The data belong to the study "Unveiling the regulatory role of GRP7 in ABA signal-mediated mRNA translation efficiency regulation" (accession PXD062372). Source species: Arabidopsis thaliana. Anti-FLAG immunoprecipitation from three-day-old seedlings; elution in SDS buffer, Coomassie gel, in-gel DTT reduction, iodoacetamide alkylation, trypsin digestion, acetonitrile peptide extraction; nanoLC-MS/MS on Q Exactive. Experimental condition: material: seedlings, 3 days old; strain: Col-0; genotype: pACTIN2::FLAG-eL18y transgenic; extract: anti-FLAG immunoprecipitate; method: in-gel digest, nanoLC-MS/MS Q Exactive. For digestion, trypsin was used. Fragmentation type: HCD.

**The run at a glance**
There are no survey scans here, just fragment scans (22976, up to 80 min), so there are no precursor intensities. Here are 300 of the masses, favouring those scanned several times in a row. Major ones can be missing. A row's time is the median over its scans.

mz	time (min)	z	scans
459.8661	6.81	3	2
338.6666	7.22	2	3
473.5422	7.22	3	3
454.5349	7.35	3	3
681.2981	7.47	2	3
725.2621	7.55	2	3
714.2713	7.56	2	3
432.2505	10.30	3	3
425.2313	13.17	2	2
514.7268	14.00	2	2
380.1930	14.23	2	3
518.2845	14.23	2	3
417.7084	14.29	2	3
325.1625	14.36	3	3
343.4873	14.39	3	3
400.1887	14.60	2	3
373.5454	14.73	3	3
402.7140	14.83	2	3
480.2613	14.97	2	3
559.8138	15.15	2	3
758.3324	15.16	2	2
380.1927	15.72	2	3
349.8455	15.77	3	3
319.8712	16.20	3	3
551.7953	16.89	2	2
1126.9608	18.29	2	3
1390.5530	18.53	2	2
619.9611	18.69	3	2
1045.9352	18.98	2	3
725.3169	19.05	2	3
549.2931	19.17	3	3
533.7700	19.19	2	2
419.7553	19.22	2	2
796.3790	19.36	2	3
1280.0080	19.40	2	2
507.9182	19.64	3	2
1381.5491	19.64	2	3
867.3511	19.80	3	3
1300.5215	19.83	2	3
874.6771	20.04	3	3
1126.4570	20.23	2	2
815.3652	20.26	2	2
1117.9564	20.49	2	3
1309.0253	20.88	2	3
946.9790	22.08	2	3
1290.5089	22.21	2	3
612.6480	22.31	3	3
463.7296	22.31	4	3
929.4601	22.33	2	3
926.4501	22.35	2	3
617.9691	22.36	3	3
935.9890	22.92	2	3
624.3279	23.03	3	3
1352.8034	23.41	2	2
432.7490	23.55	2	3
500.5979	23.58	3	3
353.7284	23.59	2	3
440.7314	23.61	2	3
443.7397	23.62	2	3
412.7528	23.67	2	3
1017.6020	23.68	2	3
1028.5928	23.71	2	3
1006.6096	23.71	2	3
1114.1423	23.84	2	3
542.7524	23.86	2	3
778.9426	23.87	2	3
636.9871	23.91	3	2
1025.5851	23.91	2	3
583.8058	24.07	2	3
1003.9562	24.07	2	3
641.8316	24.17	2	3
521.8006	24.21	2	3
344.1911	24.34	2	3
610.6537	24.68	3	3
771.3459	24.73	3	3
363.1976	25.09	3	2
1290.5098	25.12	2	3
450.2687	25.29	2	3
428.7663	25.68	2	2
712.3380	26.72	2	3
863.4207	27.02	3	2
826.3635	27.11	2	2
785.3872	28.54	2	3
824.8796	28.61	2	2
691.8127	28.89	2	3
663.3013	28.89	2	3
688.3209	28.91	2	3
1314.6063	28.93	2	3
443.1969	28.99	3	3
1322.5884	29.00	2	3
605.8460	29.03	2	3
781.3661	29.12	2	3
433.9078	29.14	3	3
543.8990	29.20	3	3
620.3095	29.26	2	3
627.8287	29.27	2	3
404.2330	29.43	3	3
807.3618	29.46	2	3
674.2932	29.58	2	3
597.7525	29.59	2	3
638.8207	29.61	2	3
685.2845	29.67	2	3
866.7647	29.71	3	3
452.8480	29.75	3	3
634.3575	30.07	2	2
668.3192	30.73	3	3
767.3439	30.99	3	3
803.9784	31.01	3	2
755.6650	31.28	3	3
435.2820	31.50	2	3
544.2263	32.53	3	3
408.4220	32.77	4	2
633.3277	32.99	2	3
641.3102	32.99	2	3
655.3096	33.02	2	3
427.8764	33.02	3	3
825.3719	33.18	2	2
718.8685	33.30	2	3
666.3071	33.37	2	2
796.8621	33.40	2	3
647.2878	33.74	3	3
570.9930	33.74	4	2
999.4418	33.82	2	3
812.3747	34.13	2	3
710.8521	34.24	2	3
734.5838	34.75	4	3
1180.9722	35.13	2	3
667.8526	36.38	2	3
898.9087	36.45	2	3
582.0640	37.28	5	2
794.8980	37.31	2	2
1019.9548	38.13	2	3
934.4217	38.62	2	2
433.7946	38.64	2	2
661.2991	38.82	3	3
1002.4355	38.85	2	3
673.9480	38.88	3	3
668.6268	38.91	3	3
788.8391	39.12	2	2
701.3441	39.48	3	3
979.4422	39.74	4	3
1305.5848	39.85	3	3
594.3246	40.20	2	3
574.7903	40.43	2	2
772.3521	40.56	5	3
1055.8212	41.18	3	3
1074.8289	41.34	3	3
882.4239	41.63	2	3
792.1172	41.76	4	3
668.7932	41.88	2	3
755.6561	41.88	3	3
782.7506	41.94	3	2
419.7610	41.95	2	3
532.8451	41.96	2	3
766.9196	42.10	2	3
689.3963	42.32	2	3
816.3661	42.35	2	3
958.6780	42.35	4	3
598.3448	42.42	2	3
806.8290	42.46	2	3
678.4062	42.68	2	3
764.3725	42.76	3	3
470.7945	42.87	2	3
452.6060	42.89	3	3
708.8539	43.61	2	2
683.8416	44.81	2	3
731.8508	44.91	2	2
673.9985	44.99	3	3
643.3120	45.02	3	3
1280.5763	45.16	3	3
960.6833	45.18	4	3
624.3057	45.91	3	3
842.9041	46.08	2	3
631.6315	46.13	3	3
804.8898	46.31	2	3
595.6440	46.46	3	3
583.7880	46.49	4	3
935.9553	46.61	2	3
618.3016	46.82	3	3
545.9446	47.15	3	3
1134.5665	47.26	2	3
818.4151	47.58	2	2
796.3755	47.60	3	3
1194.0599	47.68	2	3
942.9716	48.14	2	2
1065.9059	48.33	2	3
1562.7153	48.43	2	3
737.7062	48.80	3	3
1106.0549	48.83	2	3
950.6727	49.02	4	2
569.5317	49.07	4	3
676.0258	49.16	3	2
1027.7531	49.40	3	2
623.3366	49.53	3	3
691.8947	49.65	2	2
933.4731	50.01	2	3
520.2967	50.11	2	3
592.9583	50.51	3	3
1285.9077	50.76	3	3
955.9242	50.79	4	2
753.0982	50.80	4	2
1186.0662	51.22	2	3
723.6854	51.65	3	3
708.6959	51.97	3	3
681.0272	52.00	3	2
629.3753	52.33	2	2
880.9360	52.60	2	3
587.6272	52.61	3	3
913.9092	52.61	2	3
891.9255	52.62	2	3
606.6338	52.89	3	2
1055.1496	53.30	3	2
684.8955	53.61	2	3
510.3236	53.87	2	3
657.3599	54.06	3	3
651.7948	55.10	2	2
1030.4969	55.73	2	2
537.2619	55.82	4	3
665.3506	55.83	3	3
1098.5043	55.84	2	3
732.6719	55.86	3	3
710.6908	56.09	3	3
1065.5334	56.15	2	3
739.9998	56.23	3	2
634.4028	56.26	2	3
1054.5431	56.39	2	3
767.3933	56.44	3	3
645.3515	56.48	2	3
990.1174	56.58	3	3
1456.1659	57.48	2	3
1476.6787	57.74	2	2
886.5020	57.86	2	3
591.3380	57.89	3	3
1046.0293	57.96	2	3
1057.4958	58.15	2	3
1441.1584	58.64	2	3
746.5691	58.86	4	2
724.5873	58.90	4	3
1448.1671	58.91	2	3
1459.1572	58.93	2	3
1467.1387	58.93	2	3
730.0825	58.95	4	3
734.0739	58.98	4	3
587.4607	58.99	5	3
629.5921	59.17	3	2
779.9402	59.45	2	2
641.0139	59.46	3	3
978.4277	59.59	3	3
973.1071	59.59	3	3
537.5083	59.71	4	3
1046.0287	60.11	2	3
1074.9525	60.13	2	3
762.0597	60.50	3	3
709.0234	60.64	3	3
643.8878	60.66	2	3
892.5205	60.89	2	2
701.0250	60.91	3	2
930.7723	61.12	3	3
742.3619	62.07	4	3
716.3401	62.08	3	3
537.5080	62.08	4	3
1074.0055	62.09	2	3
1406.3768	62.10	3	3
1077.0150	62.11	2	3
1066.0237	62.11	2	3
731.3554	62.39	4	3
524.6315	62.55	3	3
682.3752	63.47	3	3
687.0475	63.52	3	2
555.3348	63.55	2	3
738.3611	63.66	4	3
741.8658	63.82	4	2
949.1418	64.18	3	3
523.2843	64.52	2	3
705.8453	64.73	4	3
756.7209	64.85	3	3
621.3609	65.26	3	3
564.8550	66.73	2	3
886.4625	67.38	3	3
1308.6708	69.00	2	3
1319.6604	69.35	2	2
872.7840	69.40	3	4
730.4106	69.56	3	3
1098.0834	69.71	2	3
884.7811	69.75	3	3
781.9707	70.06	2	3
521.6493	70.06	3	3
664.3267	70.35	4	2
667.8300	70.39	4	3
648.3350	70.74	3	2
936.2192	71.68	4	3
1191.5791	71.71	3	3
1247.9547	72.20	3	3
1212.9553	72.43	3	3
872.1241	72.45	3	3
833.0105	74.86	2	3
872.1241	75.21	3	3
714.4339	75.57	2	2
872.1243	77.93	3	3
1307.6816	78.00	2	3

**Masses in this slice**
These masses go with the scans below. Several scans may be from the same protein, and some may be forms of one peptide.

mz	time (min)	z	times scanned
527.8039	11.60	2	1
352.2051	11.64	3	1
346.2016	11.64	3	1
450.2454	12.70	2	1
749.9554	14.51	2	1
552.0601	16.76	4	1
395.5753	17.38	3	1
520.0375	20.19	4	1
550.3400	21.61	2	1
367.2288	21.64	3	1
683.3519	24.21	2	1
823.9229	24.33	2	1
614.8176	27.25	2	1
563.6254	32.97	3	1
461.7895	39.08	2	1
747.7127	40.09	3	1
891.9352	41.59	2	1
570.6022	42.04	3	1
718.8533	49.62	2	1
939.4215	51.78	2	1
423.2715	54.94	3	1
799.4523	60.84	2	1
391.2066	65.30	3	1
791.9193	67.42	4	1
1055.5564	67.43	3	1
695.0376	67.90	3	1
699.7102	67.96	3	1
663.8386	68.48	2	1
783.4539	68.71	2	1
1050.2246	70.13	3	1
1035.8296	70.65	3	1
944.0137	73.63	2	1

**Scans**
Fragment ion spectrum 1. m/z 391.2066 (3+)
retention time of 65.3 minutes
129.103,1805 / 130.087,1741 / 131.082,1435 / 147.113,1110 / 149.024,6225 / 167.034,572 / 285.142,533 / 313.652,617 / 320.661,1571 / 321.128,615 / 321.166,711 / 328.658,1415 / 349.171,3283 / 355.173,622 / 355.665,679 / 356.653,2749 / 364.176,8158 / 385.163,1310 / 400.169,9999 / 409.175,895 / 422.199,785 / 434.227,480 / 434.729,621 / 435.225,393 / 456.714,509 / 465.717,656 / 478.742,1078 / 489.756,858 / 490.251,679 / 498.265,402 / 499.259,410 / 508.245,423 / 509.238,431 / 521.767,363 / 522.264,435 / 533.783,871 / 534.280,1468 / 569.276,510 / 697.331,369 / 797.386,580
Identified fragments: 147.113 [y1]; 478.742 [y8(2+)]; 356.653 [b6(2+)]; 400.169 [b7(2+)]; 456.714 [b8(2+)]; 129.103 [y1-H2O]; 130.087 [y1-NH3]; 533.783 [y9-H2O(2+)]; 534.280 [y9-NH3(2+)]; 435.225 [internal YASI]
Possible sequences:
1) SKM(ox)S(fo)YASILK, 50%
2) S(fo)KM(ox)SYASILK, 10%
3) SKM(ox)SYAS(fo)ILK, 10%
4) KSKHSDVNEK, 10%
Protein: Uncharacterized protein (AN1_LOCUS24596, A0A5S9YAR6), if the peptide is right

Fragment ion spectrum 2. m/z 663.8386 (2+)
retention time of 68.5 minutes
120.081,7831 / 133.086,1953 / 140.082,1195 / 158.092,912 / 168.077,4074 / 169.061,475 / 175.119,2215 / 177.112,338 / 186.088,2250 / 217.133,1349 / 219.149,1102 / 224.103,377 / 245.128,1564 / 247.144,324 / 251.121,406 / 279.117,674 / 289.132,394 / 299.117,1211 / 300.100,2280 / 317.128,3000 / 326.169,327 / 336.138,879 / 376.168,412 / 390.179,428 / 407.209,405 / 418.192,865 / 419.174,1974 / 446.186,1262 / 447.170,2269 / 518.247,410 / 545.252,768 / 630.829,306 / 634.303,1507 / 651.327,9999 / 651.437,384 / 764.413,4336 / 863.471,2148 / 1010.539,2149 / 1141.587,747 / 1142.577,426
Identified fragments: 175.119 [y1]; 407.209 [y3]; 651.327 [y5]; 326.169 [y5(2+)]; 764.413 [y6]; 863.471 [y7]; 1010.539 [y8]; 1141.587 [y9]; 186.088 [b2]; 317.128 [b3]; 390.179 [y3-NH3]; 634.303 [y5-NH3]; 168.077 [b2-H2O]; 169.061 [b2-NH3]; 299.117 [b3-H2O]; 300.100 [b3-NH3]; 446.186 [b4-H2O]; 447.170 [b4-NH3]; 545.252 [b5-H2O]; 158.092 [a2]; 289.132 [a3]; 217.133 [internal PF-CO]; 219.149 [internal FV-CO]; 245.128 [internal PF]; 247.144 [internal FV]; 251.121 [internal MF-CO]; 279.117 [internal MF]; 336.138 [internal GMF]; 376.168 [internal PFM]; 120.081 [imm F]
Possible sequences:
1) QGMFVIPFMTR, 99%
Protein: Photosystem II CP47 reaction center protein (psbB, P56777)

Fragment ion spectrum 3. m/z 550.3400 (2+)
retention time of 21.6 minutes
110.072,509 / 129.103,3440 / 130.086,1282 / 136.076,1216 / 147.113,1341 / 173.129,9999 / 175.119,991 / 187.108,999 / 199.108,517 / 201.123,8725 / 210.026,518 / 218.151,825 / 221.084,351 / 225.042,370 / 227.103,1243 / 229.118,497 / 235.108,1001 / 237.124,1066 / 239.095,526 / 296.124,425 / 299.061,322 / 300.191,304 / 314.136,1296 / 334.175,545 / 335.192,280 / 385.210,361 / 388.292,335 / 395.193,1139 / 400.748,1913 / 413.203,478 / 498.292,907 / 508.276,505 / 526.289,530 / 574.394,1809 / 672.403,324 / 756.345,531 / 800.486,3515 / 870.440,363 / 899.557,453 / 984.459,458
Identified fragments: 147.113 [y1]; 388.292 [y3]; 574.394 [y5]; 800.486 [y7]; 400.748 [y7(2+)]; 899.557 [y8]; 201.123 [b2]; 300.191 [b3]; 526.289 [b5]; 129.103 [y1-H2O]; 130.086 [y1-NH3]; 508.276 [b5-H2O]; 173.129 [a2]; 498.292 [a5]; 187.108 [internal SV]; 199.108 [internal PE-CO]; 227.103 [internal PE]; 296.124 [internal PES-H2O]; 314.136 [internal PES]; 413.203 [internal VPES]
Possible sequences:
1) TVVPESVLKK, 99%
Protein: Large ribosomal subunit protein uL30w (RPL7D, Q9LHP1)

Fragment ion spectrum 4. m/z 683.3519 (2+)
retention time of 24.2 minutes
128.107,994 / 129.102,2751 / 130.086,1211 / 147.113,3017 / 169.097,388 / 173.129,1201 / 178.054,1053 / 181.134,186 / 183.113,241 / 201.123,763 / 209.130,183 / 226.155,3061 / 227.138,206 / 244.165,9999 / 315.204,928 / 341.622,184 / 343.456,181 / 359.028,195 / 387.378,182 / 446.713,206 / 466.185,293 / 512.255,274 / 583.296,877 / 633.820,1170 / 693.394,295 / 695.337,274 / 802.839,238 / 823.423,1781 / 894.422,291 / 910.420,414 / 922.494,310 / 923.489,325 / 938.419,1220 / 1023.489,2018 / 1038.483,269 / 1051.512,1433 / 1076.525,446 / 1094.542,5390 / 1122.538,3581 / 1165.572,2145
Identified fragments: 147.113 [y1]; 244.165 [y2]; 315.204 [y3]; 1165.572 [y13]; 583.296 [y13(2+)]; 633.820 [y14(2+)]; 201.123 [b2]; 466.185 [b5]; 938.419 [b11]; 1051.512 [b12]; 1122.538 [b13]; 129.102 [y1-H2O]; 130.086 [y1-NH3]; 226.155 [y2-H2O]; 227.138 [y2-NH3]; 183.113 [b2-H2O]; 173.129 [a2]; 910.420 [a11]; 1094.542 [a13]; 169.097 [internal AP]
Possible sequences:
1) VTGGEVGAASSLAPK with a sodium ion in place of a proton (+21.982 Da) (unlocalised), 90%
Protein: Large ribosomal subunit protein uL11z (RPL12A, P50883) (or a close relative)

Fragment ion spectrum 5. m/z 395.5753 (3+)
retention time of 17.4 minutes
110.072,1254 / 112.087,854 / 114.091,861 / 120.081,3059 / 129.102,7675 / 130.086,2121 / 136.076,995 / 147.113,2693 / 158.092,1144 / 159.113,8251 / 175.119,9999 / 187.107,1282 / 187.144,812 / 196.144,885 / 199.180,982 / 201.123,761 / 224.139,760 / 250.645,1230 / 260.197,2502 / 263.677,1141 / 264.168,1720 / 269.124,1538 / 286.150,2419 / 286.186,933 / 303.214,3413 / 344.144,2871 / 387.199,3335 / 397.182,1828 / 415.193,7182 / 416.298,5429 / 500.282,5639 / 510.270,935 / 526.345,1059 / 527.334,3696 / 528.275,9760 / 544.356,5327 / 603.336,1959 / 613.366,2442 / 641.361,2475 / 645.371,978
Identified fragments: 175.119 [y1]; 303.214 [y2]; 416.298 [y3]; 544.356 [y4]; 286.150 [b2]; 415.193 [b3]; 528.275 [b4]; 641.361 [b5]; 158.092 [y1-NH3]; 286.186 [y2-NH3]; 526.345 [y4-H2O]; 527.334 [y4-NH3]; 264.168 [y4-NH3(2+)]; 269.124 [b2-NH3]; 397.182 [b3-H2O]; 510.270 [b4-H2O]; 387.199 [a3]; 500.282 [a4]; 613.366 [a5]; 112.087 [imm R-NH3]
Possible sequences:
1) ERELIQLKR, 99%
Protein: Large ribosomal subunit protein uL30w (RPL7D, Q9LHP1)

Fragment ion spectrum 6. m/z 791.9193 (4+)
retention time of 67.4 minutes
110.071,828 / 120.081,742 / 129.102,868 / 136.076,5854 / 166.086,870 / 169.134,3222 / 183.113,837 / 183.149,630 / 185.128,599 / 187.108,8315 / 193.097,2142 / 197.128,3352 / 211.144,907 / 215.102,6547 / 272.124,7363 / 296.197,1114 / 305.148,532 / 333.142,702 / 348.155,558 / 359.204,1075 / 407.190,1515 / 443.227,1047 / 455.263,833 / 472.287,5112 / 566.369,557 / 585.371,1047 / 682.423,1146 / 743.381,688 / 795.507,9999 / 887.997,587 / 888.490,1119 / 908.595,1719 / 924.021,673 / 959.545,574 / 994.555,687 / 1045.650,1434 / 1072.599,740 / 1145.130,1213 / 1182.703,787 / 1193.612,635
Identified fragments: 472.287 [y4]; 585.371 [y5]; 795.507 [y7]; 908.595 [y8]; 1045.650 [y9]; 1182.703 [y10]; 887.997 [y15(2+)]; 994.555 [y18(2+)]; 1072.599 [y20(2+)]; 215.102 [b2]; 272.124 [b3]; 455.263 [y4-NH3]; 187.108 [a2]; 169.134 [internal PV-CO]; 183.149 [internal IP-CO]; 197.128 [internal PV]; 211.144 [internal IP]; 296.197 [internal PVV]; 110.071 [imm H]; 136.076 [imm Y]; 888.490 [y15(2+) isotope]
Possible sequences:
1) DVGYPVVM(ox)GSGVAAASTYLQHHIPLIPSRI, 90%
Protein: Serine--glyoxylate aminotransferase (AGT1, Q56YA5)

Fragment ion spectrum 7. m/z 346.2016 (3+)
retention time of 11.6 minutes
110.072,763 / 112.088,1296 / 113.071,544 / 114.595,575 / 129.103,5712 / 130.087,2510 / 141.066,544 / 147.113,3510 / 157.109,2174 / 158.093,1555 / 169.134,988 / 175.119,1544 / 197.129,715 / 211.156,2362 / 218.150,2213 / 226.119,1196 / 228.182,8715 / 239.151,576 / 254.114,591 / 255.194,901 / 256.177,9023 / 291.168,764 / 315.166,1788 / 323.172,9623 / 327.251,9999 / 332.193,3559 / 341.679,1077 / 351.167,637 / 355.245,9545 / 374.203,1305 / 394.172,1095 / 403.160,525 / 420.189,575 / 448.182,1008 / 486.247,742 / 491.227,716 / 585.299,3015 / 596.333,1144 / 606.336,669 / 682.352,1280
Identified fragments: 147.113 [y1]; 218.150 [y2]; 332.193 [y3]; 585.299 [y6]; 682.352 [y7]; 341.679 [y7(2+)]; 256.177 [b2]; 355.245 [b3]; 606.336 [b6]; 129.103 [y1-H2O]; 130.087 [y1-NH3]; 315.166 [y3-NH3]; 239.151 [b2-NH3]; 228.182 [a2]; 327.251 [a3]; 169.134 [internal VP-CO]; 197.129 [internal VP]; 254.114 [internal D(-h2o)GV]; 351.167 [internal VPD(-h2o)G]; 112.088 [imm R-NH3]
Possible sequences:
1) RVVPD(-h2o)GVNAK, 85%
Protein: Large ribosomal subunit protein uL16z (RPL10A, Q93VT9)

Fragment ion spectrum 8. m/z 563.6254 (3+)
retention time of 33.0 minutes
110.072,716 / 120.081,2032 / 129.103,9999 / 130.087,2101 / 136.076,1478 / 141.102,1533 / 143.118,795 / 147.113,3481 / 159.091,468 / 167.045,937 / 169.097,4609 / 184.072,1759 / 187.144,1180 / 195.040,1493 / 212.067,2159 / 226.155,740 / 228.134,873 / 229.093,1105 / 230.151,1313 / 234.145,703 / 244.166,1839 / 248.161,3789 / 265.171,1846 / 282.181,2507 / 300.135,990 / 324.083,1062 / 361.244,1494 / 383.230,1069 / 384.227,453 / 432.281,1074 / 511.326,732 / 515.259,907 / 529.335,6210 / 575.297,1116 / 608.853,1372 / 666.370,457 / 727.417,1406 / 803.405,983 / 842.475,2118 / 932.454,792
Identified fragments: 147.113 [y1]; 248.161 [y2]; 361.244 [y3]; 432.281 [y4]; 529.335 [y5]; 265.171 [y5(2+)]; 608.853 [y11(2+)]; 666.370 [y12(2+)]; 229.093 [b2]; 129.103 [y1-H2O]; 130.087 [y1-NH3]; 230.151 [y2-H2O]; 511.326 [y5-H2O]; 212.067 [b2-NH3]; 282.181 [internal PAI]; 383.230 [internal PALT]; 136.076 [imm Y]
Possible sequences:
1) NNEDYRSPAIPALTK, 99%
Protein: Serine--glyoxylate aminotransferase (AGT1, Q56YA5)

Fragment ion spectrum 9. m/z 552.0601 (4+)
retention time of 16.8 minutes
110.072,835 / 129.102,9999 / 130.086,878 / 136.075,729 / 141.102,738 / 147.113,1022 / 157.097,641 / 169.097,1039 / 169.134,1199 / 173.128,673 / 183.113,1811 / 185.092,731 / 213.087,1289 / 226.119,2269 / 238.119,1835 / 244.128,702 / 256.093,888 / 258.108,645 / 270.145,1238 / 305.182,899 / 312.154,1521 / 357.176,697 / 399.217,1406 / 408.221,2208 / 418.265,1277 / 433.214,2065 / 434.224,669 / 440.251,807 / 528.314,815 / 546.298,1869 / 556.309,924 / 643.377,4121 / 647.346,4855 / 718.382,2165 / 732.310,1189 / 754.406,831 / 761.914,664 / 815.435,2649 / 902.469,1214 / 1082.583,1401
Identified fragments: 147.113 [y1]; 305.182 [y3]; 418.265 [y4]; 643.377 [y6]; 1082.583 [y10]; 556.309 [b6]; 129.102 [y1-H2O]; 130.086 [y1-NH3]; 528.314 [y5-H2O]; 754.406 [y7-NH3]; 183.113 [b2-NH3]; 270.145 [b6-NH3(2+)]; 258.108 [internal AEG]; 312.154 [internal PVD]; 357.176 [internal AEGV]; 440.251 [internal KPVD]
Possible sequences:
1) KAAEGVKPVDKPDVQPQLGTK, 90%
Protein: Nucleic acid-binding, OB-fold-like protein (At2g40660, Q93VB0)

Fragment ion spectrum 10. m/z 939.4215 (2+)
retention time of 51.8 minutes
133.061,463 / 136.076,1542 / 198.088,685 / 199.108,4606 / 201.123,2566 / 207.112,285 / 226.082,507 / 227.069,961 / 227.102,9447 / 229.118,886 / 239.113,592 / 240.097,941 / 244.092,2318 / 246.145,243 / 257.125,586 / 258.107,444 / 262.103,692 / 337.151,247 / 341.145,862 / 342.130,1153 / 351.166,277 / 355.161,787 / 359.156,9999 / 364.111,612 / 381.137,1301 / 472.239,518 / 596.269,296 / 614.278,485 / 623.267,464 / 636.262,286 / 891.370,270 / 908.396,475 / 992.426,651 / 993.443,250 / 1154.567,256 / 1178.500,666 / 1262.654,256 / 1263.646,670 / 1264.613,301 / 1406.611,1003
Identified fragments: 133.061 [y1]; 262.103 [y2]; 359.156 [y3]; 472.239 [y4]; 229.118 [b2]; 636.262 [b5]; 992.426 [b8]; 1178.500 [b10]; 1406.611 [b12]; 244.092 [y2-H2O]; 341.145 [y3-H2O]; 342.130 [y3-NH3]; 201.123 [a2]; 199.108 [internal PE-CO]; 227.102 [internal PE]; 257.125 [internal QQ]
Possible sequences:
1) DIQQEIQDGEVEIPEN, carrying a sodium ion in place of a proton (+21.982 Da) at an undetermined site, 90%
Protein: Large ribosomal subunit protein uL11z (RPL12A, P50883)

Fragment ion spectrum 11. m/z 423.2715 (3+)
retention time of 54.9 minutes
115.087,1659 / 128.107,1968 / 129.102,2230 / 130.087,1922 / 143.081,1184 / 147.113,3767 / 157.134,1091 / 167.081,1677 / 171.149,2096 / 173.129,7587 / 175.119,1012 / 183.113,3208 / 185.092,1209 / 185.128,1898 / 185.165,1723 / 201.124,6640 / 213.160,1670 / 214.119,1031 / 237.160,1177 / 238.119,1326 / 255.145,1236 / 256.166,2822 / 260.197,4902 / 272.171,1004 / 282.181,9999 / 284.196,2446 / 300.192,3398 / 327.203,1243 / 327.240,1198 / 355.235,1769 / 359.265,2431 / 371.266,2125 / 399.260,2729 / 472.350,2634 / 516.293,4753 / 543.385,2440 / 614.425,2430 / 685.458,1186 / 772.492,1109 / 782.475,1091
Identified fragments: 147.113 [y1]; 260.197 [y2]; 359.265 [y3]; 472.350 [y4]; 543.385 [y5]; 614.425 [y6]; 685.458 [y7]; 772.492 [y8]; 201.124 [b2]; 300.192 [b3]; 399.260 [b4]; 129.102 [y1-H2O]; 130.087 [y1-NH3]; 183.113 [b2-H2O]; 282.181 [b3-H2O]; 173.129 [a2]; 371.266 [a4]; 115.087 [internal AA-CO]; 143.081 [internal AA]; 157.134 [internal AL-CO]; 167.081 [internal PS-H2O]; 185.092 [internal PS]; 185.128 [internal AL]; 185.165 [internal LV-CO]; 213.160 [internal LV]; 214.119 [internal AAA]; 256.166 [internal AAL]; 284.196 [internal ALV]; 327.203 [internal AAAL]; 355.235 [internal AALV]
Possible sequences:
1) VTVVPSAAALVIK, 99%
Protein: Large ribosomal subunit protein uL11z (RPL12A, P50883) (or a close relative)

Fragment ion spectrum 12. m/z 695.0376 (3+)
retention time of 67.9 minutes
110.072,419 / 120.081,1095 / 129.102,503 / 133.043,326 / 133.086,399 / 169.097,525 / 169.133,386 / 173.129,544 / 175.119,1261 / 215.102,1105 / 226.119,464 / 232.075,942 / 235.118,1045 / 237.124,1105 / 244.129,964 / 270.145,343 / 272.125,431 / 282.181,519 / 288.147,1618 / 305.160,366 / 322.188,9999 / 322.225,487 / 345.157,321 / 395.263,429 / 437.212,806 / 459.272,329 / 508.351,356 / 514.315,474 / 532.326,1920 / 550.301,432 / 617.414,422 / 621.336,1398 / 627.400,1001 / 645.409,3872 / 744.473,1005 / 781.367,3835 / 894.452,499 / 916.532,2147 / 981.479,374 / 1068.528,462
Identified fragments: 175.119 [y1]; 322.188 [y2]; 437.212 [y3]; 550.301 [y4]; 621.336 [y5]; 781.367 [y6]; 894.452 [y7]; 981.479 [y8]; 1068.528 [y9]; 235.118 [b2]; 532.326 [b5]; 645.409 [b6]; 744.473 [b7]; 916.532 [b9]; 305.160 [y2-NH3]; 288.147 [b3-H2O]; 514.315 [b5-H2O]; 627.400 [b6-H2O]; 617.414 [a6]; 169.097 [internal PA]; 215.102 [internal VD]; 226.119 [internal GVS-H2O]; 232.075 [internal C(cam)A]; 244.129 [internal GVS]; 272.125 [internal VDG]; 282.181 [internal PAL]; 345.157 [internal IC(cam)A]; 395.263 [internal PALL]; 508.351 [internal PALLL]; 110.072 [imm H]; 120.081 [imm F]; 133.043 [imm C(cam)]
Possible sequences:
1) HPALLLVDGVSSIC(cam)ALDFR, 99%
Protein: Serine--glyoxylate aminotransferase (AGT1, Q56YA5)

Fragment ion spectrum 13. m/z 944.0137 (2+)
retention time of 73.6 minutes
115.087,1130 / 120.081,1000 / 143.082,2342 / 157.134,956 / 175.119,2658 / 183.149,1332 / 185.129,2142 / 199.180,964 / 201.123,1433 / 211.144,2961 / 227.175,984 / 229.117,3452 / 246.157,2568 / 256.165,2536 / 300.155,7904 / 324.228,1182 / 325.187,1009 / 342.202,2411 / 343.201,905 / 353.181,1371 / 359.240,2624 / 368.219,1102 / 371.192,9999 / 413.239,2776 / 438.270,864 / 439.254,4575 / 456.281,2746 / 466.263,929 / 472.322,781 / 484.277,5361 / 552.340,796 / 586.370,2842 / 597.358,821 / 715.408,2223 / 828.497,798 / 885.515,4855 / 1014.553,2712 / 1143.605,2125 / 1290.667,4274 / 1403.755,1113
Identified fragments: 175.119 [y1]; 246.157 [y2]; 359.240 [y3]; 472.322 [y4]; 586.370 [y5]; 715.408 [y6]; 828.497 [y7]; 885.515 [y8]; 1014.553 [y9]; 1143.605 [y10]; 1290.667 [y11]; 1403.755 [y12]; 143.082 [b2]; 256.165 [b3]; 371.192 [b4]; 484.277 [b5]; 597.358 [b6]; 353.181 [b4-H2O]; 466.263 [b5-H2O]; 115.087 [a2]; 456.281 [a5]; 157.134 [internal AL-CO]; 185.129 [internal AL]; 199.180 [internal LI-CO]; 201.123 [internal LD-CO]; 227.175 [internal LI]; 229.117 [internal LD]; 300.155 [internal ALD]; 342.202 [internal LDL]; 413.239 [internal ALDL]; 120.081 [imm F]
Possible sequences:
1) AALDLIFEEGLENIIAR, 99%
Protein: Serine--glyoxylate aminotransferase (AGT1, Q56YA5)

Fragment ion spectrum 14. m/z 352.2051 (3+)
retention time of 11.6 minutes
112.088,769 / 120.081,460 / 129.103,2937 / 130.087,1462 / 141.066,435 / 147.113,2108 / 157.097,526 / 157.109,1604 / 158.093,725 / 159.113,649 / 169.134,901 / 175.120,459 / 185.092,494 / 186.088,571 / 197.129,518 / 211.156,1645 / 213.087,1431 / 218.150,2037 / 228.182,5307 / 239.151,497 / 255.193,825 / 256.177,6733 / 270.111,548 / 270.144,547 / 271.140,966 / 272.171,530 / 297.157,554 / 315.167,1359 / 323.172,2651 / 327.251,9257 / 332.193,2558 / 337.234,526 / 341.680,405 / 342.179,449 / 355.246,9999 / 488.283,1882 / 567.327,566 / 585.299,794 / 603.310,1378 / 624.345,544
Against scan 7, the neutral mass is about 18.01 Da heavier. Shared peaks include that scan's b2, b3, y1, y2 and y3. Moved by the same mass: that scan's b6 to 624.345, y6 to 603.310.
Identified fragments: 147.113 [y1]; 218.150 [y2]; 332.193 [y3]; 488.283 [y5]; 603.310 [y6]; 256.177 [b2]; 355.246 [b3]; 567.327 [b5]; 624.345 [b6]; 129.103 [y1-H2O]; 130.087 [y1-NH3]; 315.167 [y3-NH3]; 585.299 [y6-H2O]; 341.680 [y7-H2O(2+)]; 239.151 [b2-NH3]; 337.234 [b3-H2O]; 228.182 [a2]; 327.251 [a3]; 157.097 [internal GV]; 158.093 [internal NA-CO]; 169.134 [internal VP-CO]; 185.092 [internal PD-CO]; 186.088 [internal NA]; 197.129 [internal VP]; 213.087 [internal PD]; 270.111 [internal PDG]; 271.140 [internal GVN]; 342.179 [internal GVNA]; 112.088 [imm R-NH3]
Possible sequences:
1) RVVPDGVNAK, 99%
Protein: Large ribosomal subunit protein uL16z (RPL10A, Q93VT9)

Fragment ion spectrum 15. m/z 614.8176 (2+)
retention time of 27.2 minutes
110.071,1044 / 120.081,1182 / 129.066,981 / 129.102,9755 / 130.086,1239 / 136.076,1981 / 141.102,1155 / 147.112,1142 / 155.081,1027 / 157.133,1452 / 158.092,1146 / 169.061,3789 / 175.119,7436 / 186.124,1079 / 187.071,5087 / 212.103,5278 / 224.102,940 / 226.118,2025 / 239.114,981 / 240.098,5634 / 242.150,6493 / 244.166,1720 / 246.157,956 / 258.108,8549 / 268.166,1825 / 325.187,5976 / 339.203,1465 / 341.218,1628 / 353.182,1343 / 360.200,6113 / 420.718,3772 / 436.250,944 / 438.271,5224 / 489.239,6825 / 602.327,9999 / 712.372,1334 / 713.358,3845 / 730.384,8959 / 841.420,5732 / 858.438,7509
Identified fragments: 175.119 [y1]; 246.157 [y2]; 360.200 [y3]; 489.239 [y4]; 602.327 [y5]; 730.384 [y6]; 858.438 [y7]; 187.071 [b2]; 258.108 [b3]; 158.092 [y1-NH3]; 712.372 [y6-H2O]; 713.358 [y6-NH3]; 841.420 [y7-NH3]; 420.718 [y7-H2O(2+)]; 169.061 [b2-H2O]; 240.098 [b3-H2O]; 353.182 [b4-H2O]; 129.066 [internal GA]; 242.150 [internal IQ]
Possible sequences:
1) EGAIQQLENAR, 99%
Protein: ATP synthase subunit b, chloroplastic (atpF, P56759)

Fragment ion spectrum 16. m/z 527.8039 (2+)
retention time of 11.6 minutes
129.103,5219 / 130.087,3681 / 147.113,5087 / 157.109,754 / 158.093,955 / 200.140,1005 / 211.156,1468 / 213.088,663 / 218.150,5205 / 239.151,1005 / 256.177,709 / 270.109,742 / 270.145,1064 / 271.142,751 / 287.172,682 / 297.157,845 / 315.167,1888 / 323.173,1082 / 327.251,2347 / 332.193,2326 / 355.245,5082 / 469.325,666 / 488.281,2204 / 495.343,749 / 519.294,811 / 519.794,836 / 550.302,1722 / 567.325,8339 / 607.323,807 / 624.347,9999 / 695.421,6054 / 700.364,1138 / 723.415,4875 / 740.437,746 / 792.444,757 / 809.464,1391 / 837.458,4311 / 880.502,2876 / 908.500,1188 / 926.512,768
The same neutral mass as scan 14, at another charge and at about the same time. The peaks in common include that scan's b2, b3, b5, b6, y1, y2, y3 and y5.
Identified fragments: 147.113 [y1]; 218.150 [y2]; 332.193 [y3]; 488.281 [y5]; 700.364 [y7]; 256.177 [b2]; 355.245 [b3]; 567.325 [b5]; 624.347 [b6]; 723.415 [b7]; 837.458 [b8]; 908.500 [b9]; 129.103 [y1-H2O]; 130.087 [y1-NH3]; 200.140 [y2-H2O]; 315.167 [y3-NH3]; 239.151 [b2-NH3]; 550.302 [b5-NH3]; 607.323 [b6-NH3]; 327.251 [a3]; 695.421 [a7]; 809.464 [a8]; 880.502 [a9]; 519.294 [prec-NH3(2+)]; 213.088 [internal PD]; 270.109 [internal PDG]; 271.142 [internal GVN]; 519.794 [prec-NH3(2+) isotope]
Possible sequences:
1) RVVPDGVNAK, 99%
Protein: Large ribosomal subunit protein uL16z (RPL10A, Q93VT9)

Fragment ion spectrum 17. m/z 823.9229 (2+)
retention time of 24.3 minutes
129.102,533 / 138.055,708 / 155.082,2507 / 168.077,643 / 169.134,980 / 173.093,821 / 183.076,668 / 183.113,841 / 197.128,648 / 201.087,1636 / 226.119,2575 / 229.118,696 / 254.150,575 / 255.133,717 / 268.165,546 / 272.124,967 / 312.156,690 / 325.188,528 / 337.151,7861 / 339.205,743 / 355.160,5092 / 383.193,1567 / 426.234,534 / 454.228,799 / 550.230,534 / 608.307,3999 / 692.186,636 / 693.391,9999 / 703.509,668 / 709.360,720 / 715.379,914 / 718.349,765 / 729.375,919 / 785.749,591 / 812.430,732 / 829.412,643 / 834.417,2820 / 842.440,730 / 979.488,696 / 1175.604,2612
Identified fragments: 608.307 [y5]; 979.488 [y9]; 1175.604 [y11]; 201.087 [b2]; 272.124 [b3]; 129.102 [y1-H2O]; 718.349 [y6-H2O]; 715.379 [y14-NH3(2+)]; 183.076 [b2-H2O]; 355.160 [b4-H2O]; 454.228 [b5-H2O]; 173.093 [a2]; 268.165 [internal PVA]; 339.205 [internal PVAA]
Possible sequences:
1) EAATVPVAATQPSYNK, 90%
Protein: Uncharacterized protein (AN1_LOCUS24596, A0A5S9YAR6)

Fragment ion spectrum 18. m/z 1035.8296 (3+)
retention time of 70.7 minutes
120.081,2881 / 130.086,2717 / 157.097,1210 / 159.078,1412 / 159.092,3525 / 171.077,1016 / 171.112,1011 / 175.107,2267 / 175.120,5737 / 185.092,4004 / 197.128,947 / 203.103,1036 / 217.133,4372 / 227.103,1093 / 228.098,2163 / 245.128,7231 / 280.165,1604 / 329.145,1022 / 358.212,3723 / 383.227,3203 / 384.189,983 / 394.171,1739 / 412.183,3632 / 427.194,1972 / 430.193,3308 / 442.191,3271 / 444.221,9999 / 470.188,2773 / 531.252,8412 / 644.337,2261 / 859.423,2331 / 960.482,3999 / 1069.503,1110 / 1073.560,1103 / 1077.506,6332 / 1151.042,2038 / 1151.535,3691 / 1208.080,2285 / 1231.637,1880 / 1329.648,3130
Identified fragments: 175.120 [y1]; 444.221 [y4]; 531.252 [y5]; 644.337 [y6]; 859.423 [y8]; 960.482 [y9]; 1073.560 [y10]; 1231.637 [y12]; 1077.506 [y21(2+)]; 1151.042 [y22(2+)]; 1329.648 [y25(2+)]; 203.103 [b2]; 427.194 [y4-NH3]; 185.092 [b2-H2O]; 329.145 [b4-H2O]; 430.193 [b5-H2O]; 175.107 [a2]; 159.078 [internal GT]; 217.133 [internal PF-CO]; 245.128 [internal PF]; 358.212 [internal PFL]; 120.081 [imm F]; 159.092 [imm W]; 1151.535 [y22(2+) isotope]
Possible sequences:
1) TTSGTPFLFPTTGTGAWESALTNTLSPGDR with a sodium ion in place of a proton (+21.982 Da); the site is not settled, 40%
Protein: Serine--glyoxylate aminotransferase (AGT1, Q56YA5), if the peptide is right

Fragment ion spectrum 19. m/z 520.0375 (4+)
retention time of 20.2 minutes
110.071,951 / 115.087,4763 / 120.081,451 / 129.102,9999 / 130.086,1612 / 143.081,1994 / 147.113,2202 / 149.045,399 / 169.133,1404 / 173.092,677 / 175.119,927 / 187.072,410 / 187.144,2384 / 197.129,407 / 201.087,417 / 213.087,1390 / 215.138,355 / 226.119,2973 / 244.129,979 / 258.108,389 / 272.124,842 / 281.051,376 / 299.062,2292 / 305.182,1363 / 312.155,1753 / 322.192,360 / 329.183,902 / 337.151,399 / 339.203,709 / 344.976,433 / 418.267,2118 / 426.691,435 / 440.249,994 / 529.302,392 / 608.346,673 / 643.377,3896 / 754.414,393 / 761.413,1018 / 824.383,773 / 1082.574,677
Compared with scan 9, the neutral mass is about 128.09 Da lighter. Shared peaks include that scan's y1, y3, y4, y6 and y10.
Identified fragments: 147.113 [y1]; 305.182 [y3]; 418.267 [y4]; 643.377 [y6]; 322.192 [y6(2+)]; 1082.574 [y10]; 761.413 [y14(2+)]; 143.081 [b2]; 272.124 [b3]; 129.102 [y1-H2O]; 130.086 [y1-NH3]; 529.302 [y5-NH3]; 754.414 [y7-NH3]; 115.087 [a2]; 244.129 [a3]; 169.133 [internal PV-CO]; 173.092 [internal AE-CO]; 187.072 [internal EG]; 197.129 [internal PV]; 201.087 [internal AE]; 213.087 [internal PD]; 226.119 [internal QP]; 258.108 [internal AEG]; 312.155 [internal PVD]; 339.203 [internal PQL]; 440.249 [internal KPVD]
Possible sequences:
1) AAEGVKPVDKPDVQPQLGTK, 90%
Protein: Nucleic acid-binding, OB-fold-like protein (At2g40660, Q93VB0)

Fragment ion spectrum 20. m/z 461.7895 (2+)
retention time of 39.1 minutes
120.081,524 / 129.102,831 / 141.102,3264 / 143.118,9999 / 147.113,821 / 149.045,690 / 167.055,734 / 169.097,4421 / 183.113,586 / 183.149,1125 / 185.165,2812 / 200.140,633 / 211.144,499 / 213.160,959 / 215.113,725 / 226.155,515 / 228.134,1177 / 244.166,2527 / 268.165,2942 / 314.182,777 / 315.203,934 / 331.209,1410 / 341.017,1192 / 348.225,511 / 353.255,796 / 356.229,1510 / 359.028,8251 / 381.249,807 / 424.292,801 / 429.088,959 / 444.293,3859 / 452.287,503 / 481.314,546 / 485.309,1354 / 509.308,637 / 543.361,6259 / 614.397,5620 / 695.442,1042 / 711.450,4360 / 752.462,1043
Identified fragments: 147.113 [y1]; 244.166 [y2]; 315.203 [y3]; 485.309 [y5]; 695.442 [y7]; 348.225 [y7(2+)]; 752.462 [y8]; 228.134 [b2]; 129.102 [y1-H2O]; 226.155 [y2-H2O]; 143.118 [a1]; 200.140 [a2]; 268.165 [internal GPL]; 381.249 [internal PLGL]; 452.287 [internal PLGLA]
Possible sequences:
1) (cam)-IGPLGLAPK, 75%
Protein: Large ribosomal subunit protein uL11z (RPL12A, P50883) (or a close relative), if the peptide is right

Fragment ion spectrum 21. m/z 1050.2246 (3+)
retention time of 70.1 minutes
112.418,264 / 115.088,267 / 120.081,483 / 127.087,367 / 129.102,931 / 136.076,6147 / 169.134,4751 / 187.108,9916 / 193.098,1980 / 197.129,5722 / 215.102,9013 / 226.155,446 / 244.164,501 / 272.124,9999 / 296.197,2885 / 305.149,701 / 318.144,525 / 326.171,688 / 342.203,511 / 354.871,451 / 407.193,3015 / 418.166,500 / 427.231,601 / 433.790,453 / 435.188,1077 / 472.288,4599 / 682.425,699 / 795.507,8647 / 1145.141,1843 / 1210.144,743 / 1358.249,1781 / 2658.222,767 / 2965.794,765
Relative to scan 6, the neutral mass is about 16.00 Da lighter. The peaks in common include scan 6's b2, b3, y4 and y7.
Identified fragments: 472.288 [y4]; 795.507 [y7]; 1210.144 [y23(2+)]; 215.102 [b2]; 272.124 [b3]; 435.188 [b4]; 187.108 [a2]; 407.193 [a4]; 169.134 [internal PV-CO]; 197.129 [internal PV]; 296.197 [internal PVV]; 318.144 [internal GYP]; 136.076 [imm Y]
Possible sequences:
1) DVGYPVVMGSGVAAASTYLQHHIPLIPSRI, 60%
Protein: Serine--glyoxylate aminotransferase (AGT1, Q56YA5), if the peptide is right

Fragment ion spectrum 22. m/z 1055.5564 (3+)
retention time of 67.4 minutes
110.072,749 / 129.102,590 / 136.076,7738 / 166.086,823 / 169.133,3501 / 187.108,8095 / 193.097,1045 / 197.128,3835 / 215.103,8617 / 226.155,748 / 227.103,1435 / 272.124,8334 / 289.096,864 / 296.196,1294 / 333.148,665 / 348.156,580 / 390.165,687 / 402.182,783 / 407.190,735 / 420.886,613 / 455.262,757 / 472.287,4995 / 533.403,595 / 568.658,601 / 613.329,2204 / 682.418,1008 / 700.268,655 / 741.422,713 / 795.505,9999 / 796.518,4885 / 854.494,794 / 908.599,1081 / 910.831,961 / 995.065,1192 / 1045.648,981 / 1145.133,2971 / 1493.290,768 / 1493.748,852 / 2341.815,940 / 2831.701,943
The same neutral mass as scan 6, at another charge and at about the same time. Shared peaks include scan 6's b2, b3, y4, y7, y8 and y9.
Identified fragments: 472.287 [y4]; 795.505 [y7]; 908.599 [y8]; 1045.648 [y9]; 215.103 [b2]; 272.124 [b3]; 455.262 [y4-NH3]; 187.108 [a2]; 169.133 [internal PV-CO]; 197.128 [internal PV]; 296.196 [internal PVV]; 110.072 [imm H]; 136.076 [imm Y]
Possible sequences:
1) DVGYPVVM(ox)GSGVAAASTYLQHHIPLIPSRI, 60%
Protein: Serine--glyoxylate aminotransferase (AGT1, Q56YA5), if the peptide is right

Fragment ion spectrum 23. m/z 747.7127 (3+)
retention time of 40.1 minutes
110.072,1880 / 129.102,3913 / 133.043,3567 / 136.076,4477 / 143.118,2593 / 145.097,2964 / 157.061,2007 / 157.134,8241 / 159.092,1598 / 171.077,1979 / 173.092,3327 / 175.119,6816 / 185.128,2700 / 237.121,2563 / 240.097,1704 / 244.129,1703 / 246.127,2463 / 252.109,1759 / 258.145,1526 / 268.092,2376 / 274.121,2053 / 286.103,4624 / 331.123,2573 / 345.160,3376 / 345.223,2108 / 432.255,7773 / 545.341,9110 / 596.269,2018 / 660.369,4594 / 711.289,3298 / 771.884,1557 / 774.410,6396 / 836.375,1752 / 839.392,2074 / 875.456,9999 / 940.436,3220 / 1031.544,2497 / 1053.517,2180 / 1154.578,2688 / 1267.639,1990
Identified fragments: 175.119 [y1]; 345.223 [y3]; 432.255 [y4]; 545.341 [y5]; 660.369 [y6]; 774.410 [y7]; 875.456 [y8]; 1031.544 [y10]; 185.128 [b2]; 345.160 [b3]; 940.436 [b18-NH3(2+)]; 157.134 [a2]; 145.097 [internal TA-CO]; 173.092 [internal TA]; 246.127 [internal IC(cam)-CO]; 252.109 [internal HN]; 258.145 [internal TGV]; 274.121 [internal IC(cam)]; 331.123 [internal TND]; 110.072 [imm H]; 133.043 [imm C(cam)]
Possible sequences:
1) AIC(cam)IVHNETATGVTNDISAVR, 99%
Protein: Serine--glyoxylate aminotransferase (AGT1, Q56YA5)

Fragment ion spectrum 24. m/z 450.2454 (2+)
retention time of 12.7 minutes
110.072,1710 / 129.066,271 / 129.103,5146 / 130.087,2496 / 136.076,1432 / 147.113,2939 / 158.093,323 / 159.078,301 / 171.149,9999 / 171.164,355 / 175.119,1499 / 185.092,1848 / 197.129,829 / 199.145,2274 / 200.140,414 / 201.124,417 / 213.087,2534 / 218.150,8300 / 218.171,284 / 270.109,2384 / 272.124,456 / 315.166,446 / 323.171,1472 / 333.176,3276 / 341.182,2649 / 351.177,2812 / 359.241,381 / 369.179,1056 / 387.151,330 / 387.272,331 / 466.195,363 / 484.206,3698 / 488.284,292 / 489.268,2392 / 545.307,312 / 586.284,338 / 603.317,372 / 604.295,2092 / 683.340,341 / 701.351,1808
Identified fragments: 147.113 [y1]; 218.150 [y2]; 333.176 [y3]; 489.268 [y5]; 604.295 [y6]; 701.351 [y7]; 351.177 [y7(2+)]; 199.145 [b2]; 129.103 [y1-H2O]; 130.087 [y1-NH3]; 200.140 [y2-H2O]; 201.124 [y2-NH3]; 315.166 [y3-H2O]; 586.284 [y6-H2O]; 683.340 [y7-H2O]; 171.149 [a2]; 185.092 [internal PD-CO]; 197.129 [internal VP]; 213.087 [internal PD]; 270.109 [internal PDG]; 272.124 [internal DGV]; 369.179 [internal VPDG]; 387.151 [internal DGVN(deam)]; 484.206 [internal PDGVN(deam)]
Possible sequences:
1) VVPDGVN(deam)AK, 99%
Protein: Large ribosomal subunit protein uL16z (RPL10A, Q93VT9)

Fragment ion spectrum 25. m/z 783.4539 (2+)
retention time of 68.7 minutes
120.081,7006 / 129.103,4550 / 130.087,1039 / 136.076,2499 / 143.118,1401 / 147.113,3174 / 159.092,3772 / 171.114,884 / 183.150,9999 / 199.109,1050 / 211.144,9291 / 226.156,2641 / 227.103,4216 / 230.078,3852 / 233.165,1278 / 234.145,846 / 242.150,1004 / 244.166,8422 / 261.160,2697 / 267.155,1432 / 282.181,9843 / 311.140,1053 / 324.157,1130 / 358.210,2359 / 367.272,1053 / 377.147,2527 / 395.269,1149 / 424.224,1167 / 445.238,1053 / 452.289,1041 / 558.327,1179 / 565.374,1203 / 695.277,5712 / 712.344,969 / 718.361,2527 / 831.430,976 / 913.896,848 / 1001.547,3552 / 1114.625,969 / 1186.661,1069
Identified fragments: 147.113 [y1]; 244.166 [y2]; 358.210 [y3]; 445.238 [y4]; 558.327 [y5]; 718.361 [y6]; 831.430 [y7]; 1001.547 [y9]; 1114.625 [y10]; 171.114 [b2]; 452.289 [b5]; 565.374 [b6]; 129.103 [y1-H2O]; 130.087 [y1-NH3]; 226.156 [y2-H2O]; 143.118 [a2]; 242.150 [internal ALG]; 282.181 [internal PLA]; 395.269 [internal PLAL]
Possible sequences:
1) AVPLALGLLC(cam)ISNPK, 99%
Protein: 26S proteasome non-ATPase regulatory subunit 2 homolog A (RPN1A, Q9SIV2) (or a close relative)

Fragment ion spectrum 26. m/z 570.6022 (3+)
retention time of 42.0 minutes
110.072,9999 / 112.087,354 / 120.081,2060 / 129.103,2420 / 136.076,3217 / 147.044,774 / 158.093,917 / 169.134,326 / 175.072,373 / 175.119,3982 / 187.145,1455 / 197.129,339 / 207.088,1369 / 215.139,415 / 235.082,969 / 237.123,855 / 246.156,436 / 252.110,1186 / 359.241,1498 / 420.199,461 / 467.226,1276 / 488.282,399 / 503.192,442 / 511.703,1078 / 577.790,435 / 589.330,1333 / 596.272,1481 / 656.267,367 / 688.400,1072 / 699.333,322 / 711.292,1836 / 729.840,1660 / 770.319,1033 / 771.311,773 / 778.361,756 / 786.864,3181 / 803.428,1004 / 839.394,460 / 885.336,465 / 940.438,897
Identified fragments: 175.119 [y1]; 246.156 [y2]; 359.241 [y3]; 488.282 [y4]; 589.330 [y5]; 688.400 [y6]; 803.428 [y7]; 940.438 [y8]; 729.840 [y13(2+)]; 786.864 [y14(2+)]; 252.110 [b2]; 511.703 [b9(2+)]; 158.093 [y1-NH3]; 778.361 [y14-NH3(2+)]; 235.082 [b2-NH3]; 503.192 [b9-NH3(2+)]; 110.072 [imm H]; 112.087 [imm R-NH3]; 120.081 [imm F]
Possible sequences:
1) HNGNISFDDVTEIAR + a sodium ion in place of a proton (+21.982 Da) (site open), 90%
Protein: Large ribosomal subunit protein uL11z (RPL12A, P50883) (or a close relative)

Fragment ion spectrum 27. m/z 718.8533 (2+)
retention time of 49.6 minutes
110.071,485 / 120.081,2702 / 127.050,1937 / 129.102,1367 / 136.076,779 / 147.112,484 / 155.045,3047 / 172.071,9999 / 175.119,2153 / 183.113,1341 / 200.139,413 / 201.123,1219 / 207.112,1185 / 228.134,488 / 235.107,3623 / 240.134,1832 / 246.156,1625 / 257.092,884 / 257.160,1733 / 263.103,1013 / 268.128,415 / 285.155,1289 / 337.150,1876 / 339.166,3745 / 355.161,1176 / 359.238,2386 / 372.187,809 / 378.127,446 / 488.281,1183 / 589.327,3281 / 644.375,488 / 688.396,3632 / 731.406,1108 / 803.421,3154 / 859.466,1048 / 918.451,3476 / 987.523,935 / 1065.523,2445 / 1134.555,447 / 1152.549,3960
Relative to scan 26, the neutral mass is about 273.09 Da lighter. Recurring here: that scan's y1, y2, y3, y4, y5, y6 and y7.
Identified fragments: 175.119 [y1]; 246.156 [y2]; 359.238 [y3]; 488.281 [y4]; 589.327 [y5]; 688.396 [y6]; 803.421 [y7]; 918.451 [y8]; 1065.523 [y9]; 1152.549 [y10]; 172.071 [b2]; 285.155 [b3]; 372.187 [b4]; 155.045 [b2-NH3]; 268.128 [b3-NH3]; 355.161 [b4-NH3]; 257.160 [a3]; 183.113 [internal IS-H2O]; 200.139 [internal NI-CO]; 201.123 [internal IS]; 207.112 [internal SF-CO]; 228.134 [internal NI]; 235.107 [internal SF]; 263.103 [internal FD]; 378.127 [internal FDD]; 120.081 [imm F]
Possible sequences:
1) GNISFDDVTEIAR, 99%
Protein: Large ribosomal subunit protein uL11z (RPL12A, P50883) (or a close relative)

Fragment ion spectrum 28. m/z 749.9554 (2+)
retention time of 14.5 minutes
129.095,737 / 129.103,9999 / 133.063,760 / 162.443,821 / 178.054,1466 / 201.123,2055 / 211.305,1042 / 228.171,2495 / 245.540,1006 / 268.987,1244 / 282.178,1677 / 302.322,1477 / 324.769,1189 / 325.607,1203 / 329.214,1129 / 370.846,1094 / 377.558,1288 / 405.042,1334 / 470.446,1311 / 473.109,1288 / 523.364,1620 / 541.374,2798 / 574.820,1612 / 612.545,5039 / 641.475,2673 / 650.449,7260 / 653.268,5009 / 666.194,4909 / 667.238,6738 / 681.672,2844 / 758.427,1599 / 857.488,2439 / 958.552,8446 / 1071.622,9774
Identified fragments: 758.427 [y6]; 857.488 [y7]; 958.552 [y8]; 1071.622 [y9]; 201.123 [b2]; 541.374 [b5]; 129.103 [y1-H2O]; 282.178 [b3-H2O]; 523.364 [b5-H2O]
Possible sequences:
1) VTVKLTVQNR(me)QAK, 35%
Protein: Large ribosomal subunit protein uL11z (RPL12A, P50883) (or a close relative), if the peptide is right

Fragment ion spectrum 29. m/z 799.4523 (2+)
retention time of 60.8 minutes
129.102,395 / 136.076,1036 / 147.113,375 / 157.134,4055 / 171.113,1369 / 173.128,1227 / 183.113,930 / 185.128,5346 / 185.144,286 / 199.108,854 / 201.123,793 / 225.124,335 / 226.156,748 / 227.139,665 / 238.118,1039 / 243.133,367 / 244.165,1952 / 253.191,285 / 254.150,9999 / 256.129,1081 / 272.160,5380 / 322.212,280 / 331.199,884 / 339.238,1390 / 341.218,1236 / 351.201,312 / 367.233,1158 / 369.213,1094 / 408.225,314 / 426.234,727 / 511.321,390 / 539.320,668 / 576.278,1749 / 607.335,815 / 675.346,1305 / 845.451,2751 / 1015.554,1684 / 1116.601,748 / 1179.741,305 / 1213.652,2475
Identified fragments: 147.113 [y1]; 244.165 [y2]; 331.199 [y3]; 576.278 [y5]; 675.346 [y6]; 845.451 [y8]; 1015.554 [y10]; 1116.601 [y11]; 1213.652 [y12]; 607.335 [y12(2+)]; 185.128 [b2]; 272.160 [b3]; 129.102 [y1-H2O]; 226.156 [y2-H2O]; 227.139 [y2-NH3]; 254.150 [b3-H2O]; 367.233 [b4-H2O]; 157.134 [a2]; 171.113 [internal GL]; 173.128 [internal LS-CO]; 183.113 [internal LS-H2O]; 199.108 [internal PT]; 201.123 [internal LS]; 238.118 [internal PTG-H2O]; 256.129 [internal PTG]; 341.218 [internal GLGI]; 369.213 [internal LPTG]; 426.234 [internal PTGLG]; 539.320 [internal PTGLGI]
Possible sequences:
1) ALSLPTGLGIVC(pam)ASPK, 75%
Protein: Serine--glyoxylate aminotransferase (AGT1, Q56YA5), if the peptide is right

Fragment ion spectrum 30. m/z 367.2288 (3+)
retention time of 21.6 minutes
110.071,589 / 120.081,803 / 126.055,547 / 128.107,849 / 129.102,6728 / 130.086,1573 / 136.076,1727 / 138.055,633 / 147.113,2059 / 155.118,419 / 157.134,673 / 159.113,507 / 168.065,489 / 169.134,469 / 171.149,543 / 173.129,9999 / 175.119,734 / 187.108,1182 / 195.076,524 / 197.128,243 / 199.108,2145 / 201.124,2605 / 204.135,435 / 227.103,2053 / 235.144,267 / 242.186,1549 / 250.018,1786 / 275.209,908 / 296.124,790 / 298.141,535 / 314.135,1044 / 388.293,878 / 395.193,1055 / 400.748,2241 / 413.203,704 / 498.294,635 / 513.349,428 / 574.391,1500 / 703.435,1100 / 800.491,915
Same neutral mass as scan 3, in a different charge state and at about the same time. The peaks in common include scan 3's b2, y1, y3, y5, y7 and y7(2+).
Identified fragments: 147.113 [y1]; 275.209 [y2]; 388.293 [y3]; 574.391 [y5]; 703.435 [y6]; 800.491 [y7]; 400.748 [y7(2+)]; 201.124 [b2]; 129.102 [y1-H2O]; 130.086 [y1-NH3]; 173.129 [a2]; 159.113 [internal SV-CO]; 169.134 [internal VP-CO]; 187.108 [internal SV]; 197.128 [internal VP]; 199.108 [internal PE-CO]; 227.103 [internal PE]; 242.186 [internal LK]; 296.124 [internal PES-H2O]; 314.135 [internal PES]; 413.203 [internal VPES]
Possible sequences:
1) TVVPESVLKK, 99%
Protein: Large ribosomal subunit protein uL30w (RPL7D, Q9LHP1)

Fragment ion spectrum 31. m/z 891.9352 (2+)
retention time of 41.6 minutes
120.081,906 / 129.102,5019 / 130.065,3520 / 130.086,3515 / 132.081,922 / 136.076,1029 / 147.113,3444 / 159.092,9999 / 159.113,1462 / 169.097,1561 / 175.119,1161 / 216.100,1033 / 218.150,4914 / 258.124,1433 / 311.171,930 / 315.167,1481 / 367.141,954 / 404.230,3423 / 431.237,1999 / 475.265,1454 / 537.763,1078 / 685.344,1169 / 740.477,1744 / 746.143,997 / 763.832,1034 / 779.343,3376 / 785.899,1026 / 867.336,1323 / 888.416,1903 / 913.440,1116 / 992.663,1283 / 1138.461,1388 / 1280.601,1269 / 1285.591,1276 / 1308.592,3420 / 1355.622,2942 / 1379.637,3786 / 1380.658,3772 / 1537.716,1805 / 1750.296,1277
Identified fragments: 147.113 [y1]; 218.150 [y2]; 404.230 [y3]; 475.265 [y4]; 913.440 [y8]; 1355.622 [y12]; 315.167 [b4]; 1379.637 [b14]; 129.102 [y1-H2O]; 130.086 [y1-NH3]; 169.097 [b2-H2O]; 159.113 [a2]; 216.100 [internal QS]; 258.124 [internal AW]; 159.092 [imm W]
Possible sequences:
1) VSAGLAENQSLSEAWAK plus a sodium ion in place of a proton (+21.982 Da), site not determined, 40%
Protein: Photosystem II CP47 reaction center protein (psbB, P56777), if the peptide is right

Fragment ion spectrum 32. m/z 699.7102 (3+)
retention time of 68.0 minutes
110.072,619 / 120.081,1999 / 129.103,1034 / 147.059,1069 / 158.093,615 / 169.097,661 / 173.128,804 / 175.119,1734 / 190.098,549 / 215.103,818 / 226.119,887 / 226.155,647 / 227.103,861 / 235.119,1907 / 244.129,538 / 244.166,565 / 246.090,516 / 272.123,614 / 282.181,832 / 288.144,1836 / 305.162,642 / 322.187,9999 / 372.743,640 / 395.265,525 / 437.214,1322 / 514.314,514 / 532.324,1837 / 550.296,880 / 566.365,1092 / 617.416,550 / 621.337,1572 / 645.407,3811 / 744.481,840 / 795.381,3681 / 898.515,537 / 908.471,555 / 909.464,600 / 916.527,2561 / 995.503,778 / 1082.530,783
Against scan 12, this peptide measures about 14.02 Da heavier. Recurring here: that scan's b6, b7, b9, y1, y2, y3, y4 and y5. Shifted by that mass: scan 12's y6 to 795.381, y7 to 908.471, y8 to 995.503, y9 to 1082.530.
Identified fragments: 175.119 [y1]; 322.187 [y2]; 437.214 [y3]; 550.296 [y4]; 621.337 [y5]; 795.381 [y6]; 908.471 [y7]; 995.503 [y8]; 1082.530 [y9]; 235.119 [b2]; 532.324 [b5]; 645.407 [b6]; 744.481 [b7]; 372.743 [b7(2+)]; 916.527 [b9]; 158.093 [y1-NH3]; 305.162 [y2-NH3]; 288.144 [b3-H2O]; 514.314 [b5-H2O]; 898.515 [b9-H2O]; 617.416 [a6]; 169.097 [internal PA]; 215.103 [internal VD]; 226.119 [internal GVS-H2O]; 244.129 [internal GVS]; 246.090 [internal C(pam)A]; 272.123 [internal VDG]; 282.181 [internal PAL]; 395.265 [internal PALL]; 110.072 [imm H]; 120.081 [imm F]
Possible sequences:
1) HPALLLVDGVSSIC(pam)ALDFR, 90%
Protein: Serine--glyoxylate aminotransferase (AGT1, Q56YA5)

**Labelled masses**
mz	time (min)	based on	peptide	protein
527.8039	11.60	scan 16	RVVPDGVNAK	RPL10A
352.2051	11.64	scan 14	RVVPDGVNAK	RPL10A
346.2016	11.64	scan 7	RVVPD(-h2o)GVNAK	RPL10A
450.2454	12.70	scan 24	VVPDGVN(deam)AK	RPL10A
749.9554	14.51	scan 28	VTVKLTVQNR(me)QAK (only a guess)	RPL12A (or a close relative), if the peptide is right
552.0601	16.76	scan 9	KAAEGVKPVDKPDVQPQLGTK	Nucleic acid-binding, OB-fold-like protein (Q93VB0)
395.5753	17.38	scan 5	ERELIQLKR	RPL7D
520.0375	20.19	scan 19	AAEGVKPVDKPDVQPQLGTK	Nucleic acid-binding, OB-fold-like protein (Q93VB0)
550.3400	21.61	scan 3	TVVPESVLKK	RPL7D
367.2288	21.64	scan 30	TVVPESVLKK	RPL7D
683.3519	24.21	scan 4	VTGGEVGAASSLAPK with a sodium ion in place of a proton (+21.982 Da) (unlocalised)	RPL12A (or a close relative)
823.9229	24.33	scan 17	EAATVPVAATQPSYNK	Uncharacterized protein (A0A5S9YAR6)
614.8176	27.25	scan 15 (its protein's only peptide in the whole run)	EGAIQQLENAR	atpF (rests on one peptide)
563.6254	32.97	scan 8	NNEDYRSPAIPALTK	AGT1
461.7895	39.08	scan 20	(cam)-IGPLGLAPK (uncertain)	RPL12A (or a close relative), if the peptide is right
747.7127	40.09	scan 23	AIC(cam)IVHNETATGVTNDISAVR	AGT1
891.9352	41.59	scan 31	VSAGLAENQSLSEAWAK with a sodium ion in place of a proton (+21.982 Da) (unlocalised) (only a guess)	psbB, if the peptide is right
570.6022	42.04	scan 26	HNGNISFDDVTEIAR, carrying a sodium ion in place of a proton (+21.982 Da) at an undetermined site	RPL12A (or a close relative)
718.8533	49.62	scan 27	GNISFDDVTEIAR	RPL12A (or a close relative)
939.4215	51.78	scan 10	DIQQEIQDGEVEIPEN with a sodium ion in place of a proton (+21.982 Da) (unlocalised)	RPL12A
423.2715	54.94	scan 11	VTVVPSAAALVIK	RPL12A (or a close relative)
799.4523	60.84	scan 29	ALSLPTGLGIVC(pam)ASPK (uncertain)	AGT1, if the peptide is right
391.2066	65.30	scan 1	SKM(ox)S(fo)YASILK (only a guess)	Uncharacterized protein (A0A5S9YAR6), if the peptide is right
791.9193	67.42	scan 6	DVGYPVVM(ox)GSGVAAASTYLQHHIPLIPSRI	AGT1
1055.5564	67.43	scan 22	DVGYPVVM(ox)GSGVAAASTYLQHHIPLIPSRI (uncertain)	AGT1, if the peptide is right
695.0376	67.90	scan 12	HPALLLVDGVSSIC(cam)ALDFR	AGT1
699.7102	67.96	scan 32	HPALLLVDGVSSIC(pam)ALDFR	AGT1
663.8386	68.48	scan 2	QGMFVIPFMTR	psbB
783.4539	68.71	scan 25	AVPLALGLLC(cam)ISNPK	RPN1A (or a close relative)
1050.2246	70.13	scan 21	DVGYPVVMGSGVAAASTYLQHHIPLIPSRI (uncertain)	AGT1, if the peptide is right
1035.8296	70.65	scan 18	TTSGTPFLFPTTGTGAWESALTNTLSPGDR with a sodium ion in place of a proton (+21.982 Da) (unlocalised) (only a guess)	AGT1, if the peptide is right
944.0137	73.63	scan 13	AALDLIFEEGLENIIAR	AGT1

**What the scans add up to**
- Scans 3, 5 and 30: 2 peptides of Large ribosomal subunit protein uL30w (RPL7D, Q9LHP1). These scans cover residues 8-17 and 61-69 of its 244 residues.
- Scans 4, 10, 11, 26 and 27: 5 peptides of Large ribosomal subunit protein uL11z (RPL12A, P50883). These scans cover residues 17-31, 72-84, 101-115 and 151-166 of its 166 residues. 4 of the peptides could also come from a close relative. Scans 20 and 28 may belong here too.
- Scans 6, 8, 12, 13, 23 and 32: 5 peptides of Serine--glyoxylate aminotransferase (AGT1, Q56YA5). These scans cover residues 31-45, 140-160, 168-186, 261-277 and 372-401 of its 401 residues. Scans 18, 21, 22 and 29 may belong here too.
- Scans 7, 14, 16 and 24: 2 peptides of Large ribosomal subunit protein uL16z (RPL10A, Q93VT9). These scans cover residues 189-198 of its 220 residues.
- Scans 9 and 19: 2 peptides of Nucleic acid-binding, OB-fold-like protein (At2g40660, Q93VB0). These scans cover residues 171-191 of its 389 residues.